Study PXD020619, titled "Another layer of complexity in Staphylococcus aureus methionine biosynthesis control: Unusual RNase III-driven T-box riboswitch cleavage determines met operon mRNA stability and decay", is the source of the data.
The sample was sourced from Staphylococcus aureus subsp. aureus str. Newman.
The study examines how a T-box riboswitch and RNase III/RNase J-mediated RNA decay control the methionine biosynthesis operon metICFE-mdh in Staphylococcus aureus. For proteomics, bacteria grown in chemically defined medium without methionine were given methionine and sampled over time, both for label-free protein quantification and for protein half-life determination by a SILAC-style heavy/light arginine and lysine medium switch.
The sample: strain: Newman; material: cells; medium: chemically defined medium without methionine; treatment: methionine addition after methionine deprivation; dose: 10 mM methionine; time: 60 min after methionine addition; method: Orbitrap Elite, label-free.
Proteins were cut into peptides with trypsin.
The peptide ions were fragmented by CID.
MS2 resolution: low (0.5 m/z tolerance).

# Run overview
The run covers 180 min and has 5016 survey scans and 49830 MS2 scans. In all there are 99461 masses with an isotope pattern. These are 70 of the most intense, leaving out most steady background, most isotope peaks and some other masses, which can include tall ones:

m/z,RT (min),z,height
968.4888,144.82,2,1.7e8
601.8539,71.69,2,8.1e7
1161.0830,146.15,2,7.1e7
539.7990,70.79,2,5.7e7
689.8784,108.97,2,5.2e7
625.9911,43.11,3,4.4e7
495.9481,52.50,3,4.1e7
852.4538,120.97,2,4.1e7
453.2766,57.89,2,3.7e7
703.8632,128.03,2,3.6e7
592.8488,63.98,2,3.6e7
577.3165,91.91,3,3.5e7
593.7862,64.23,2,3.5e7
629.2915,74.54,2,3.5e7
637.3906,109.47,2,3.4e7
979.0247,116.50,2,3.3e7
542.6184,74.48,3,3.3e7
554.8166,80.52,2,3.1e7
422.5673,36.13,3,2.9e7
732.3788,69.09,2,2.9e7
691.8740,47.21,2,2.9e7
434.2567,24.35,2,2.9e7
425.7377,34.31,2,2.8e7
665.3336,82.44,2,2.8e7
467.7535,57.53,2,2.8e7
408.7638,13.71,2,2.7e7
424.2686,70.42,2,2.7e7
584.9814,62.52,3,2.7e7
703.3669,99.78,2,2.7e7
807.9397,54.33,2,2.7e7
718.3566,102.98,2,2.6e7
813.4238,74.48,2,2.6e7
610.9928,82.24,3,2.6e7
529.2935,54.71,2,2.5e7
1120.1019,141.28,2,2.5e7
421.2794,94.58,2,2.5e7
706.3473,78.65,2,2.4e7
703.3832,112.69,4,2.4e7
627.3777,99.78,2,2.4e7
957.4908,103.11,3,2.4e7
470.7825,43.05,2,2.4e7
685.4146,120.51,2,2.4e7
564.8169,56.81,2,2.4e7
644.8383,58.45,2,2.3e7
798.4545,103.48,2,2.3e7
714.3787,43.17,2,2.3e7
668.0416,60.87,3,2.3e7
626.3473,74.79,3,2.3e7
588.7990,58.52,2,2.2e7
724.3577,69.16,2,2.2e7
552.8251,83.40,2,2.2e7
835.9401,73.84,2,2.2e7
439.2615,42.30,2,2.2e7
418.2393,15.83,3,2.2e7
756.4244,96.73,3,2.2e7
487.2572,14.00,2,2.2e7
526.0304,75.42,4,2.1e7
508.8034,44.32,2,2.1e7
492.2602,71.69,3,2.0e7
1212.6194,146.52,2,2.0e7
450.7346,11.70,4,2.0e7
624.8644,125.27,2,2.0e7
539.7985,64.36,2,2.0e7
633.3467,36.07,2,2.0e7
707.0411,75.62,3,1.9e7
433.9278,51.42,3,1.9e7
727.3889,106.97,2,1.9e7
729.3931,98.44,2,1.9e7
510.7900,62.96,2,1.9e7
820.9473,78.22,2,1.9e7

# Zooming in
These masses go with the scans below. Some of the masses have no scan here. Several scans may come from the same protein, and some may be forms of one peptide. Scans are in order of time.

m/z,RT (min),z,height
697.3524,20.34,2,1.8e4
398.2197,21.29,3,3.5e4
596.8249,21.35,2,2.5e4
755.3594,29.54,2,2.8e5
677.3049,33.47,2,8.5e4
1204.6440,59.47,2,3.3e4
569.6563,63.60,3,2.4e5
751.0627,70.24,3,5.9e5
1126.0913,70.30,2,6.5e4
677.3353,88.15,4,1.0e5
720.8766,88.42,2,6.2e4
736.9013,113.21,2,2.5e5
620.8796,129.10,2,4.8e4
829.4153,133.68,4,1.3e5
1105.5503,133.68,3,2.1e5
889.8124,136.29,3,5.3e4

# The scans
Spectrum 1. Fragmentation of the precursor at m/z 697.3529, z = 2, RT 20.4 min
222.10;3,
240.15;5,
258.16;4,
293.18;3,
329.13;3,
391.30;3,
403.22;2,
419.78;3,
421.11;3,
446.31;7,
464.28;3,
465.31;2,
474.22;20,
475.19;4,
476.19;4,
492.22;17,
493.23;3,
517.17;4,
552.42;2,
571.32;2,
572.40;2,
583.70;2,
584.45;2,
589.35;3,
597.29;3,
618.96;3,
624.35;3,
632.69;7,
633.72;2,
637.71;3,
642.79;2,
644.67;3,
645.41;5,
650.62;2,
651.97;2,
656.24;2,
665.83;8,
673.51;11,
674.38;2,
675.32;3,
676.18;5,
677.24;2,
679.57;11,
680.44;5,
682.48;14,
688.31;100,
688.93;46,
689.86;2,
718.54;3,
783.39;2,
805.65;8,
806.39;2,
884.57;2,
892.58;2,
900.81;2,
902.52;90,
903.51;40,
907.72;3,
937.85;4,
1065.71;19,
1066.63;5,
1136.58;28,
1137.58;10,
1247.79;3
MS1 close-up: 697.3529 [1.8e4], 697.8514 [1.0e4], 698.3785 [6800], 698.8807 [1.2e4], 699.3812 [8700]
Leading candidate: EKAYPSELSGGQK (99%)
Source protein: ABC transporter ATP-binding protein (NWMN_0780, A0A0H3K7P8)
Fragment matches: 688.31 = precursor-H2O++ | 902.52 = y9+ | 903.51 = y9+ isotope | 1136.58 = y11+ | 474.22 = b4-H2O+ | 1065.71 = y10+ | 492.22 = b4+ | 1137.58 = y11+ isotope | 1066.63 = y10+ isotope | 240.15 = b2-H2O+ | 464.28 = a4+ | 329.13 = b3+ | 493.23 = b4+ isotope | 718.54 = y7+ | 884.57 = y9-H2O+

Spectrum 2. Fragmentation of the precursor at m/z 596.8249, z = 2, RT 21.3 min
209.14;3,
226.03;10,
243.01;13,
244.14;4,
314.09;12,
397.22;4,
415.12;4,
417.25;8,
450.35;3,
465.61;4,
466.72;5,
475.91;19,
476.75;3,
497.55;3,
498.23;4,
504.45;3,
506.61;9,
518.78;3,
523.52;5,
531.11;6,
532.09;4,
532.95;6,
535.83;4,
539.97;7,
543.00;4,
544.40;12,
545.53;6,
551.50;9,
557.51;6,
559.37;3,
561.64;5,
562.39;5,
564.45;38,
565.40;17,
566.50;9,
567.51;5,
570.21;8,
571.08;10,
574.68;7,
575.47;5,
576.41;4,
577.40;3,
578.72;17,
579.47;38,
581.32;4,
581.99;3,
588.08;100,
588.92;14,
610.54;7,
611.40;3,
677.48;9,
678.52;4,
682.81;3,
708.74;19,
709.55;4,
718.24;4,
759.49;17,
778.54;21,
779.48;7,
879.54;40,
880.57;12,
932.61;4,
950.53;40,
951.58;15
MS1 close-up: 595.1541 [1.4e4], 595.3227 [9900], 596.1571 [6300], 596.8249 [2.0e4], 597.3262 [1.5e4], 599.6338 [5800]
Leading candidate: NQATTLFNKR (99%)
Source protein: Uncharacterized protein (NWMN_1727, A0A0H3K986)
Fragment matches: 588.08 = precursor-H2O++ | 879.54 = y7+ | 950.53 = y8+ | 564.45 = y4+ | 778.54 = y6+ | 475.91 = y8++ | 565.40 = y4+ isotope | 759.49 = b7-NH3+ | 951.58 = y8+ isotope | 243.01 = b2+ | 314.09 = b3+ | 880.57 = y7+ isotope | 226.03 = b2-NH3+ | 677.48 = y5+ | 417.25 = y3+ | 779.48 = y6+ isotope | 498.23 = b5-H2O+ | 678.52 = y5+ isotope | 415.12 = b4+ | 932.61 = y8-H2O+ | 397.22 = b4-H2O+

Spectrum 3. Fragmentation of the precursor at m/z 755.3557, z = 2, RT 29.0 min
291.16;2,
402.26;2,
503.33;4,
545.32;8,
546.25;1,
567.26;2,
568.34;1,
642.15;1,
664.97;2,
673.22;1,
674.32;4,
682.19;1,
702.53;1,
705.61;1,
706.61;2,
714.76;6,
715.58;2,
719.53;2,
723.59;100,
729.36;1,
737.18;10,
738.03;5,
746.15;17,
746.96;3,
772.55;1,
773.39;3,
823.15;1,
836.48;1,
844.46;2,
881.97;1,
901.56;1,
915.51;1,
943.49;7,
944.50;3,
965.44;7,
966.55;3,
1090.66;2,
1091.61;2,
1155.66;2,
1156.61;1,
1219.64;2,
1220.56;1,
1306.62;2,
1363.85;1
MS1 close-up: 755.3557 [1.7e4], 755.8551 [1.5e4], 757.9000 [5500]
Leading candidate: no reliable match

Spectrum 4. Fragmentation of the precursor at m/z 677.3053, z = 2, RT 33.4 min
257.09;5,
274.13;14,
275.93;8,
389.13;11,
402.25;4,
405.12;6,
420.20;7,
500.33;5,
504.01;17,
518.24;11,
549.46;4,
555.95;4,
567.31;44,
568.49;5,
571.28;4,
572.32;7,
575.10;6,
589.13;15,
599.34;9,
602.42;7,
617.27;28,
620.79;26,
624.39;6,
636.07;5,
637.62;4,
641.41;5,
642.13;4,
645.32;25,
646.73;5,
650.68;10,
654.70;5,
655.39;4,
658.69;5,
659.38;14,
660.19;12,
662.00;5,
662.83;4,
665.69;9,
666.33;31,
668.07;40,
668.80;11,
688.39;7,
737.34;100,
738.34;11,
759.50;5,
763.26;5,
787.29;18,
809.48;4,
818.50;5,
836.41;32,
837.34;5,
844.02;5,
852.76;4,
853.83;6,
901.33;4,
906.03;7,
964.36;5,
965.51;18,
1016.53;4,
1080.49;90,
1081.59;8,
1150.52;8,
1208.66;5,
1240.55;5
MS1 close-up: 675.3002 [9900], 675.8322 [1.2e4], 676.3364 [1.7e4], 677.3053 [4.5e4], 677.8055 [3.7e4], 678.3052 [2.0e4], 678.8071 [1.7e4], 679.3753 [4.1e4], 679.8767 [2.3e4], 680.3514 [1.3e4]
Leading candidate: IC[+57.0215]DEVAVM[+15.9949]ESGK (99%)
Source protein: ABC transporter ATP-binding protein (NWMN_0780, A0A0H3K7P8)
Fragment matches: 737.34 = y7+ | 1080.49 = y10+ | 567.31 = y5+ | 668.07 = precursor-H2O++ | 836.41 = y8+ | 666.33 = y6+ | 617.27 = b5+ | 620.79 = y11++ | 965.51 = y9+ | 787.29 = b7+ | 274.13 = b2+ | 518.24 = b4+ | 389.13 = b3+ | 738.34 = y7+ isotope | 599.34 = b5-H2O+ | 1150.52 = b10+ | 1081.59 = y10+ isotope | 688.39 = b6+ | 420.20 = y4+ | 1240.55 = y11+ | 568.49 = y5+ isotope | 837.34 = y8+ isotope | 500.33 = b4-H2O+ | 818.50 = y8-H2O+ | 402.25 = y4-H2O+

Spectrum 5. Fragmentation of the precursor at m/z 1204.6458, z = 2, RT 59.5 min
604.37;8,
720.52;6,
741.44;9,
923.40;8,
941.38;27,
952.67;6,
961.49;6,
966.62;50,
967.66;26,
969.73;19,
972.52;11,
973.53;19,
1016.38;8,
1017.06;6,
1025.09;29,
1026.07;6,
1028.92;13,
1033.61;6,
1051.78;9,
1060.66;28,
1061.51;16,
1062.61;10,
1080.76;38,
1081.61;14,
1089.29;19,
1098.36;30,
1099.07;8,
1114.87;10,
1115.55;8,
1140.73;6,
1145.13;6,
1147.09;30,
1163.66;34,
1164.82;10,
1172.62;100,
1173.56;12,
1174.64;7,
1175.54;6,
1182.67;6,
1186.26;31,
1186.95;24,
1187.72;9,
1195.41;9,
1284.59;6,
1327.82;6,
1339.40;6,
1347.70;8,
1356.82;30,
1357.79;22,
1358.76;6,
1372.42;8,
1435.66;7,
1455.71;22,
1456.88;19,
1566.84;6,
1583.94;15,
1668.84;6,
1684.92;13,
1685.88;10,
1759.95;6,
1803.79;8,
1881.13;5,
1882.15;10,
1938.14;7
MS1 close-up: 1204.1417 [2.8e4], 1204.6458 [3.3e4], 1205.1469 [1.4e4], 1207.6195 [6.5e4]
Leading candidate: VIEQGPVTQVFENPQHTVTKR via the M+1 peak (99%)
Source protein: ABC transporter ATP-binding protein (NWMN_0780, A0A0H3K7P8)
Fragment matches: 966.62 = y8+ | 1080.76 = y9+ | 1356.82 = y11+ | 1098.36 = y19++ | 941.38 = y16++ | 967.66 = y8+ isotope | 1357.79 = y11+ isotope | 1455.71 = y12+ | 1089.29 = y19-H2O++ | 1456.88 = y12+ isotope | 969.73 = y17++ | 1583.94 = y13+ | 1081.61 = y9+ isotope | 1684.92 = y14+ | 1685.88 = y14+ isotope | 1051.78 = b10+ | 1195.41 = precursor-H2O++ | 741.44 = y6+ | 604.37 = y5+ | 1938.14 = y17+ | 952.67 = b9+ | 1566.84 = y13-NH3+ | 1327.82 = b12+ | 1881.13 = y16+

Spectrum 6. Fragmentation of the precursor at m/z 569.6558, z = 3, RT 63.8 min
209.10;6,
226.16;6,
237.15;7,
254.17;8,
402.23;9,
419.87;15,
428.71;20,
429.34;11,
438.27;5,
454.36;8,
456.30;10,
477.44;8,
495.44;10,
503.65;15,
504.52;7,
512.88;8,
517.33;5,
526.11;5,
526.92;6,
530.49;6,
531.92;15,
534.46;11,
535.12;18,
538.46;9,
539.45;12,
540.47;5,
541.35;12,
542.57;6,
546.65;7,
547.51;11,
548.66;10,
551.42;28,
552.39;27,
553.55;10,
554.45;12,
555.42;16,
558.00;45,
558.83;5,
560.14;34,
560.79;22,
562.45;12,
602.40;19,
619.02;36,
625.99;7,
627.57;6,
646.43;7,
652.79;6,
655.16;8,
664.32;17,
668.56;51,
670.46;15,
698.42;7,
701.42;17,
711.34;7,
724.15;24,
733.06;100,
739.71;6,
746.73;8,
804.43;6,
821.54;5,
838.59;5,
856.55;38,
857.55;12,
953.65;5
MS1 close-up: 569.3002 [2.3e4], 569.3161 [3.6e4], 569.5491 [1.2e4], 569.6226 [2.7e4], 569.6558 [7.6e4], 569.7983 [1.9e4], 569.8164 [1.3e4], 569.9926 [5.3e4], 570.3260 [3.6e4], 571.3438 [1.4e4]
Leading candidate: NKEVLAVDHVNLSIR (99%)
Source protein: ABC transporter ATP-binding protein (NWMN_0780, A0A0H3K7P8)
Fragment matches: 733.06 = y13++ | 668.56 = y12++ | 619.02 = y11++ | 602.40 = y5+ | 701.42 = y6+ | 531.92 = y14+++ | 419.87 = y7++ | 503.65 = b9++ | 562.45 = y10++ | 477.44 = y8++ | 526.92 = y9++ | 226.16 = b2-NH3+ | 953.65 = y8+ | 838.59 = y7+

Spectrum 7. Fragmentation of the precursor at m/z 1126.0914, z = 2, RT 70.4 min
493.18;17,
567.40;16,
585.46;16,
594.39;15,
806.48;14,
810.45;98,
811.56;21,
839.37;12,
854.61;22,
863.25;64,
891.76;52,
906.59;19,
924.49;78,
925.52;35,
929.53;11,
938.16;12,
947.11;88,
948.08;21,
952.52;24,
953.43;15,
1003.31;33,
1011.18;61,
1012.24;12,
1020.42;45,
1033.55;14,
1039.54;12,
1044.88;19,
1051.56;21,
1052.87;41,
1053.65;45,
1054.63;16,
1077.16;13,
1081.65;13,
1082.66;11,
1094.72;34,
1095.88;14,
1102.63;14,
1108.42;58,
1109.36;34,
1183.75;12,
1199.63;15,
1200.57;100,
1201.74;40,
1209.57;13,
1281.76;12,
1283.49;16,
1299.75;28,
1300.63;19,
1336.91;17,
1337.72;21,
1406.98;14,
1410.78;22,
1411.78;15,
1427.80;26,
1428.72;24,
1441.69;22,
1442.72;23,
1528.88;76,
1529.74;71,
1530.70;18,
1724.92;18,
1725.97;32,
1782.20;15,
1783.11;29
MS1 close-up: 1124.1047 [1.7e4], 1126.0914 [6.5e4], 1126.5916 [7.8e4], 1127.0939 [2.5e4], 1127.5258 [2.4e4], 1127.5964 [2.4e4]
Leading candidate: VIEQGPVTQVFENPQHTVTK (99%)
Source protein: ABC transporter ATP-binding protein (NWMN_0780, A0A0H3K7P8)
Fragment matches: 1200.57 = y10+ | 810.45 = y7+ | 924.49 = y8+ | 1528.88 = y13+ | 1529.74 = y13+ isotope | 863.25 = y15++ | 891.76 = y16++ | 1020.42 = y18++ | 1053.65 = y9+ | 1201.74 = y10+ isotope | 925.52 = y8+ isotope | 1299.75 = y11+ | 1427.80 = y12+ | 1428.72 = y12+ isotope | 952.52 = b9+ | 1442.72 = b13+ isotope | 1441.69 = b13+ | 1410.78 = y12-NH3+ | 811.56 = y7+ isotope | 1051.56 = b10+ | 1300.63 = y11+ isotope | 906.59 = y8-H2O+ | 1724.92 = y15+ | 1054.63 = y9+ isotope | 567.40 = y5-H2O+ | 585.46 = y5+ | 1411.78 = y12-NH3+ isotope | 953.43 = b9+ isotope | 806.48 = b8-H2O+ | 1033.55 = b10-H2O+

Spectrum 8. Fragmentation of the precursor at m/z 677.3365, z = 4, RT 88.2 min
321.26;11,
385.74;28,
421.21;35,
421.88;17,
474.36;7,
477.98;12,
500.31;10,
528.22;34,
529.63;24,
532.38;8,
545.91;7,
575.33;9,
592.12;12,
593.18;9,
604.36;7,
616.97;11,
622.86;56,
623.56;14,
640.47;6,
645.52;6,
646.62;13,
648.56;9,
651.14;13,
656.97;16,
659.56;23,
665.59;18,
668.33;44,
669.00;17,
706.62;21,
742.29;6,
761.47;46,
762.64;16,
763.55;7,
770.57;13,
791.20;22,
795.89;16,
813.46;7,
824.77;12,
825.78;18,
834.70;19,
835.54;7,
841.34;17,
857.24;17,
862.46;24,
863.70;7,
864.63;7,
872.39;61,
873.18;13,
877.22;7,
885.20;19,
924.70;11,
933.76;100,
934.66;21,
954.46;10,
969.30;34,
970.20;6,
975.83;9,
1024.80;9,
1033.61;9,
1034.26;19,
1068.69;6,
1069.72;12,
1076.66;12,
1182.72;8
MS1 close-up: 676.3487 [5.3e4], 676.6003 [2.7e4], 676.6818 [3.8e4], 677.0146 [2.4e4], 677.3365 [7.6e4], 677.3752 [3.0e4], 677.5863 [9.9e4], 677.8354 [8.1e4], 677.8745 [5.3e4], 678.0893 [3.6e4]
Leading candidate: M[+15.9949]FNHLE[-18.0106]APTSGEVIIDGDHIGQLSK (75%)
Source protein: ABC transporter ATP-binding protein (NWMN_0780, A0A0H3K7P8), if the peptide is right
Fragment matches: 933.76 = y18++ | 622.86 = y18+++ | 421.21 = b7++ | 969.30 = y19++ | 385.74 = b6++ | 791.20 = y15++ | 706.62 = b13++ | 885.20 = y17++ | 834.70 = y16++ | 841.34 = b7+ | 656.97 = b12++ | 646.62 = y19+++ | 1069.72 = y10+ | 592.12 = y11++ or b11++ | 477.98 = y9++ | 954.46 = y9+ | 648.56 = y12++ | 1024.80 = y20++ | 532.38 = y5+ | 1182.72 = y11+ | 813.46 = a7+ | 877.22 = b16++ | 645.52 = y6+ | 742.29 = a6+

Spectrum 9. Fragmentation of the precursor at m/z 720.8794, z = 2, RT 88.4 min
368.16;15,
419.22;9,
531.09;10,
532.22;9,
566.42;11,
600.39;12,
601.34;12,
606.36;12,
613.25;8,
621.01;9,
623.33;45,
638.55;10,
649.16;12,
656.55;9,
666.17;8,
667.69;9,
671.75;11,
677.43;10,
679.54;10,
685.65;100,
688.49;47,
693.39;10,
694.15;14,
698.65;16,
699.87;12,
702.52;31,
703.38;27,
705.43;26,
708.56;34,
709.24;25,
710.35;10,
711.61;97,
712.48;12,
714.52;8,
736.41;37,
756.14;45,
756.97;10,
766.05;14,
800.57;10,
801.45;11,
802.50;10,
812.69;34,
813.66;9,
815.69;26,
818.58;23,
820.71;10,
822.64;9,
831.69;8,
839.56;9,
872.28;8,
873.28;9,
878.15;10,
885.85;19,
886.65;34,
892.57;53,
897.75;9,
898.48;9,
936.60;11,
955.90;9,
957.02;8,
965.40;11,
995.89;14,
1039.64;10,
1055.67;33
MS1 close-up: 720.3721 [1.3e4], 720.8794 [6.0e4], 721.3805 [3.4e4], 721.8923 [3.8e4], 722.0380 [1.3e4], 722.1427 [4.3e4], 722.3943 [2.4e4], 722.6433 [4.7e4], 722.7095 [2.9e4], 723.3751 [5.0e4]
Leading candidate: none found

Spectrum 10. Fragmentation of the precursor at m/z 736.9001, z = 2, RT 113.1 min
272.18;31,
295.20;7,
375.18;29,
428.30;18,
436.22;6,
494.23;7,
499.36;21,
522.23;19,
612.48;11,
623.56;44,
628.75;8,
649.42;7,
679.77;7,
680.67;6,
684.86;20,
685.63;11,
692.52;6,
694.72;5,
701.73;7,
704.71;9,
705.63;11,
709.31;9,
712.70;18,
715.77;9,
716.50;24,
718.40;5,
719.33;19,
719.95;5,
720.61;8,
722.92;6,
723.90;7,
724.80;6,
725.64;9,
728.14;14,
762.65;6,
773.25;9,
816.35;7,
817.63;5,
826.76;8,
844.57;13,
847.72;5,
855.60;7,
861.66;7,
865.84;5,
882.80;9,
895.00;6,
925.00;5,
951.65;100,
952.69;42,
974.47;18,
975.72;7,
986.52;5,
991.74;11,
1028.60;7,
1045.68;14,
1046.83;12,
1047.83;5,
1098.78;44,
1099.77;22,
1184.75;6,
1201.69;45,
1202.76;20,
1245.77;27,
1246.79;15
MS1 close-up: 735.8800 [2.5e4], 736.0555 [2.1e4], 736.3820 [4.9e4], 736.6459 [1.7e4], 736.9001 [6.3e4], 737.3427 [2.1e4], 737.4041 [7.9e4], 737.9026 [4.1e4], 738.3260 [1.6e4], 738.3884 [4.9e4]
Leading candidate: NIM[+15.9949]FPLEIAGVPR (99%)
Source protein: ABC transporter ATP-binding protein (NWMN_0780, A0A0H3K7P8)
Fragment matches: 951.65 = y9+ | 1201.69 = b11+ | 1098.78 = y10+ | 623.56 = y11++ | 952.69 = y9+ isotope | 272.18 = y2+ | 375.18 = b3+ | 1245.77 = y11+ | 1099.77 = y10+ isotope | 499.36 = y5+ | 1202.76 = b11+ isotope | 522.23 = b4+ | 428.30 = y4+ | 974.47 = b8+ | 1246.79 = y11+ isotope | 1045.68 = b9+ | 728.14 = precursor-H2O++ | 1046.83 = b9+ isotope | 612.48 = y6+ | 494.23 = a4+ | 1028.60 = b9-NH3+ | 1184.75 = b11-NH3+

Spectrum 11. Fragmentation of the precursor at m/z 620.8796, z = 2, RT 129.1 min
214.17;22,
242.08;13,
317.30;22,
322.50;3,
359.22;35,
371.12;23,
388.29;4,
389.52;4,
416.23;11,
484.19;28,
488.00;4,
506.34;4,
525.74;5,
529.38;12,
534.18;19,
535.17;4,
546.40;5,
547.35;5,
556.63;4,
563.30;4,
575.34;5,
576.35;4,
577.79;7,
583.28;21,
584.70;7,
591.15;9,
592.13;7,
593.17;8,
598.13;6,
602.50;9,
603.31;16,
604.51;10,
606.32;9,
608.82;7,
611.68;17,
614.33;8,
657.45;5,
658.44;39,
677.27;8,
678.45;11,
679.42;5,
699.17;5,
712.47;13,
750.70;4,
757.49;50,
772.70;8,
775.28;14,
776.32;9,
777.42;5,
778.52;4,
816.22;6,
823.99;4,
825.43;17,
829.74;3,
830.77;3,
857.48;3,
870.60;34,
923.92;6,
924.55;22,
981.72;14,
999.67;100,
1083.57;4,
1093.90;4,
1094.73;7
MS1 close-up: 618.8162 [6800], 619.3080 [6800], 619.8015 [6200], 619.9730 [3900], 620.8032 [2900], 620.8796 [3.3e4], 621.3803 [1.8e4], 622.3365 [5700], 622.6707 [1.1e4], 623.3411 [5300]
Leading candidate: [+57.0215]-ALELVELVGLK (90%)
Source protein: ABC transporter ATP-binding protein (NWMN_0780, A0A0H3K7P8)
Fragment matches: 999.67 = y9+ | 757.49 = y7+ | 658.44 = y6+ | 870.60 = y8+ | 484.19 = b4+ | 371.12 = b3+ | 924.55 = b8+ | 317.30 = y3+ | 214.17 = a2+ | 583.28 = b5+ | 611.68 = precursor-H2O++ | 825.43 = b7+ | 981.72 = b9+ | 242.08 = b2+ | 712.47 = b6+ | 529.38 = y5+ | 416.23 = y4+

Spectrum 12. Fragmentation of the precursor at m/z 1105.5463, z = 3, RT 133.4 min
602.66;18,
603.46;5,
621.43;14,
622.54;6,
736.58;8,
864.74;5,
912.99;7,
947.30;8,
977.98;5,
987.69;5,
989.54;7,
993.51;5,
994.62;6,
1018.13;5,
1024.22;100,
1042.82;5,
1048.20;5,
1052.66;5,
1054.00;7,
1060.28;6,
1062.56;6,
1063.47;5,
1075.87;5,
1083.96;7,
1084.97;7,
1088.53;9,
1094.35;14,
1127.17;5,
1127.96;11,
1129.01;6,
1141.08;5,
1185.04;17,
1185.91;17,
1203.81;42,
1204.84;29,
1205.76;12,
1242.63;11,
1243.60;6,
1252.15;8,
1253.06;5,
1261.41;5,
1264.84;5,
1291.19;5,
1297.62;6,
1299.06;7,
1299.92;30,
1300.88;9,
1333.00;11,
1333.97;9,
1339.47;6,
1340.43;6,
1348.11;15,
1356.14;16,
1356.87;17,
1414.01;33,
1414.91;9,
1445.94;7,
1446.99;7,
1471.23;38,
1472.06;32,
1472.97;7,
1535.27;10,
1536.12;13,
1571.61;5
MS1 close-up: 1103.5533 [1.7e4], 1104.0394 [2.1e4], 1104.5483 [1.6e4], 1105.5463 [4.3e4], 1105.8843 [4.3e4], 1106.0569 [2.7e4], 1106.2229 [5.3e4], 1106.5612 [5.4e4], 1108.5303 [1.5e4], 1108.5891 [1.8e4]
Leading candidate: FVKDDLNDDFETSLTELEPLEKDAYIVR (90%)
Source protein: ABC transporter ATP-binding protein (NWMN_0780, A0A0H3K7P8)
Fragment matches: 1203.81 = y10+ | 1204.84 = y10+ isotope | 602.66 = y10++ | 1185.04 = y20++ | 1356.14 = y23++ | 1348.11 = b23++ | 621.43 = y5+ | 1333.00 = y11+ | 1333.97 = y11+ isotope | 736.58 = y6+ | 1445.94 = y12+ | 1446.99 = y12+ isotope | 1062.56 = b9+ | 622.54 = y5+ isotope | 993.51 = y8+ | 1127.17 = y19++ | 1063.47 = b9+ isotope | 864.74 = y7+

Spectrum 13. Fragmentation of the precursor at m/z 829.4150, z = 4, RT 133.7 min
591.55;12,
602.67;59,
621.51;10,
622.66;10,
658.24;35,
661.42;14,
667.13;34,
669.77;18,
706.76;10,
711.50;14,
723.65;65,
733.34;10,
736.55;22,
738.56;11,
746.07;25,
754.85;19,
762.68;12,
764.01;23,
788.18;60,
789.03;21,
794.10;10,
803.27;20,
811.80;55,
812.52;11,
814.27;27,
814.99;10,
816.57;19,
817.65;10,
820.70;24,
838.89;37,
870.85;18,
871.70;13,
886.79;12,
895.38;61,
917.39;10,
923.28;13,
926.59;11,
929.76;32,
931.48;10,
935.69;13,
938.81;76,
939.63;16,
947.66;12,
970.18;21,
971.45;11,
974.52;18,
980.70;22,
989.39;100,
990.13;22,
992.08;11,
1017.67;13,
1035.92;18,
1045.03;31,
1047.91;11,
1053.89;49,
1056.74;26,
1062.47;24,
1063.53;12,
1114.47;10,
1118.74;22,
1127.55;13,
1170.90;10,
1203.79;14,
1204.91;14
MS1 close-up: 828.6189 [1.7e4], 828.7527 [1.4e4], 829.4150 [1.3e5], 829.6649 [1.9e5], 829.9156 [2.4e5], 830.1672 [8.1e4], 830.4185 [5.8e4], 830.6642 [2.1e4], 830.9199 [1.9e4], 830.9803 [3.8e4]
Same neutral mass as scan 12, at another charge and at about the same time. The peaks in common include scan 12's b9+, y5+, y6+ and y10+.
Leading candidate: FVKDDLNDDFETSLTELEPLEKDAYIVR (99%)
Source protein: ABC transporter ATP-binding protein (NWMN_0780, A0A0H3K7P8)
Fragment matches: 989.39 = y17++ | 938.81 = y16++ | 723.65 = y12++ | 895.38 = y15++ | 788.18 = y13++ | 1053.89 = y18++ | 838.89 = y14++ | 667.13 = y11++ | 1056.74 = b18++ or y27+++ | 1062.47 = b9+ | 820.70 = b14++ | 764.01 = b13++ | 736.55 = y6+ | 870.85 = b15++ | 1203.79 = y10+ | 935.69 = b16++ | 1063.53 = b9+ isotope | 992.08 = b17++ | 621.51 = y5+

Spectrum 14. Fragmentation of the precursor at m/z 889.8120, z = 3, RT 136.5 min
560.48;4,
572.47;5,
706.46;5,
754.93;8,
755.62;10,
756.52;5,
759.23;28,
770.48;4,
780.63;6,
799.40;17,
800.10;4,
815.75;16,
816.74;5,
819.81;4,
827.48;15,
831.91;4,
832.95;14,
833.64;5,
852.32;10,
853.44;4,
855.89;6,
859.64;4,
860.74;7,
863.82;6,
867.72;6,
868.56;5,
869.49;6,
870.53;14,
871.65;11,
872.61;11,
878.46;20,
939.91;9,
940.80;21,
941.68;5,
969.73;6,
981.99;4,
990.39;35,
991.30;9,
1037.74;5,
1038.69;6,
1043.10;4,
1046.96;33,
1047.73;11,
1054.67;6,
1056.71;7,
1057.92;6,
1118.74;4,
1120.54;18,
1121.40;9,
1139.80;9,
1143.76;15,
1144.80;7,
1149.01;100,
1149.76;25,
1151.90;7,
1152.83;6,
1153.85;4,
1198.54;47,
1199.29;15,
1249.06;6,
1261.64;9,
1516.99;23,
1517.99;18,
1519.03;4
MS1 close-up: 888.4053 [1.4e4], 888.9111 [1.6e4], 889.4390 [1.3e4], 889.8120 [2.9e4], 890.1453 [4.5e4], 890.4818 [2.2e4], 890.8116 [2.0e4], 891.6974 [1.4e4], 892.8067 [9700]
Leading candidate: NGTVGFLVLHIPYISSVDFGKFEK (99%)
Source protein: ABC transporter ATP-binding protein (NWMN_0780, A0A0H3K7P8)
Fragment matches: 1149.01 = y20++ | 1198.54 = y21++ | 990.39 = y17++ | 1046.96 = y18++ | 759.23 = y13++ | 1516.99 = y13+ | 940.80 = y16++ | 1120.54 = y19++ | 1517.99 = y13+ isotope | 799.40 = y21+++ | 815.75 = y14++ | 1143.76 = y10+ | 832.95 = y22+++ | 870.53 = y7+ | 755.62 = y6+ | 1261.64 = b23++ | 1139.80 = y20-H2O++ | 1144.80 = y10+ isotope | 1056.71 = y9+ | 1151.90 = b11+ | 969.73 = y8+ | 1152.83 = b11+ isotope | 706.46 = b13++ | 572.47 = y10++ | 756.52 = y6+ isotope | 770.48 = b8-H2O+

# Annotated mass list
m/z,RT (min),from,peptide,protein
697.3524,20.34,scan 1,EKAYPSELSGGQK,ABC transporter ATP-binding protein (A0A0H3K7P8)
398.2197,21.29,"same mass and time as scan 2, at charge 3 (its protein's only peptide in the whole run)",NQATTLFNKR,Uncharacterized protein (A0A0H3K986) (rests on one peptide)
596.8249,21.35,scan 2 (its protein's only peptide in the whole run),NQATTLFNKR,Uncharacterized protein (A0A0H3K986) (rests on one peptide)
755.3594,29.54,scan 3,unknown,-
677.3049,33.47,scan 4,IC[+57.0215]DEVAVM[+15.9949]ESGK,ABC transporter ATP-binding protein (A0A0H3K7P8)
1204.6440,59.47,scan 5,VIEQGPVTQVFENPQHTVTKR via the M+1 peak,ABC transporter ATP-binding protein (A0A0H3K7P8)
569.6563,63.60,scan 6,NKEVLAVDHVNLSIR,ABC transporter ATP-binding protein (A0A0H3K7P8)
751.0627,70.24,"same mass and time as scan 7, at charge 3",VIEQGPVTQVFENPQHTVTK,ABC transporter ATP-binding protein (A0A0H3K7P8)
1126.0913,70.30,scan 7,VIEQGPVTQVFENPQHTVTK,ABC transporter ATP-binding protein (A0A0H3K7P8)
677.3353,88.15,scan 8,M[+15.9949]FNHLE[-18.0106]APTSGEVIIDGDHIGQLSK (uncertain),"ABC transporter ATP-binding protein (A0A0H3K7P8), if the peptide is right"
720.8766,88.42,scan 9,unknown,-
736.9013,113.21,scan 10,NIM[+15.9949]FPLEIAGVPR,ABC transporter ATP-binding protein (A0A0H3K7P8)
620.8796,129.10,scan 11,[+57.0215]-ALELVELVGLK,ABC transporter ATP-binding protein (A0A0H3K7P8)
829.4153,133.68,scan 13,FVKDDLNDDFETSLTELEPLEKDAYIVR,ABC transporter ATP-binding protein (A0A0H3K7P8)
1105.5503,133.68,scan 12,FVKDDLNDDFETSLTELEPLEKDAYIVR,ABC transporter ATP-binding protein (A0A0H3K7P8)
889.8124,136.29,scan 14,NGTVGFLVLHIPYISSVDFGKFEK,ABC transporter ATP-binding protein (A0A0H3K7P8)

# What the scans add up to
- Scans 1, 4, 5, 6, 7, 10, 11, 12, 13 and 14: 9 peptides of ABC transporter ATP-binding protein (NWMN_0780, A0A0H3K7P8). These scans cover residues 15-29, 102-114, 121-131, 134-146, 207-267 and 303-326 of its 341 residues. Scan 8 may belong here too.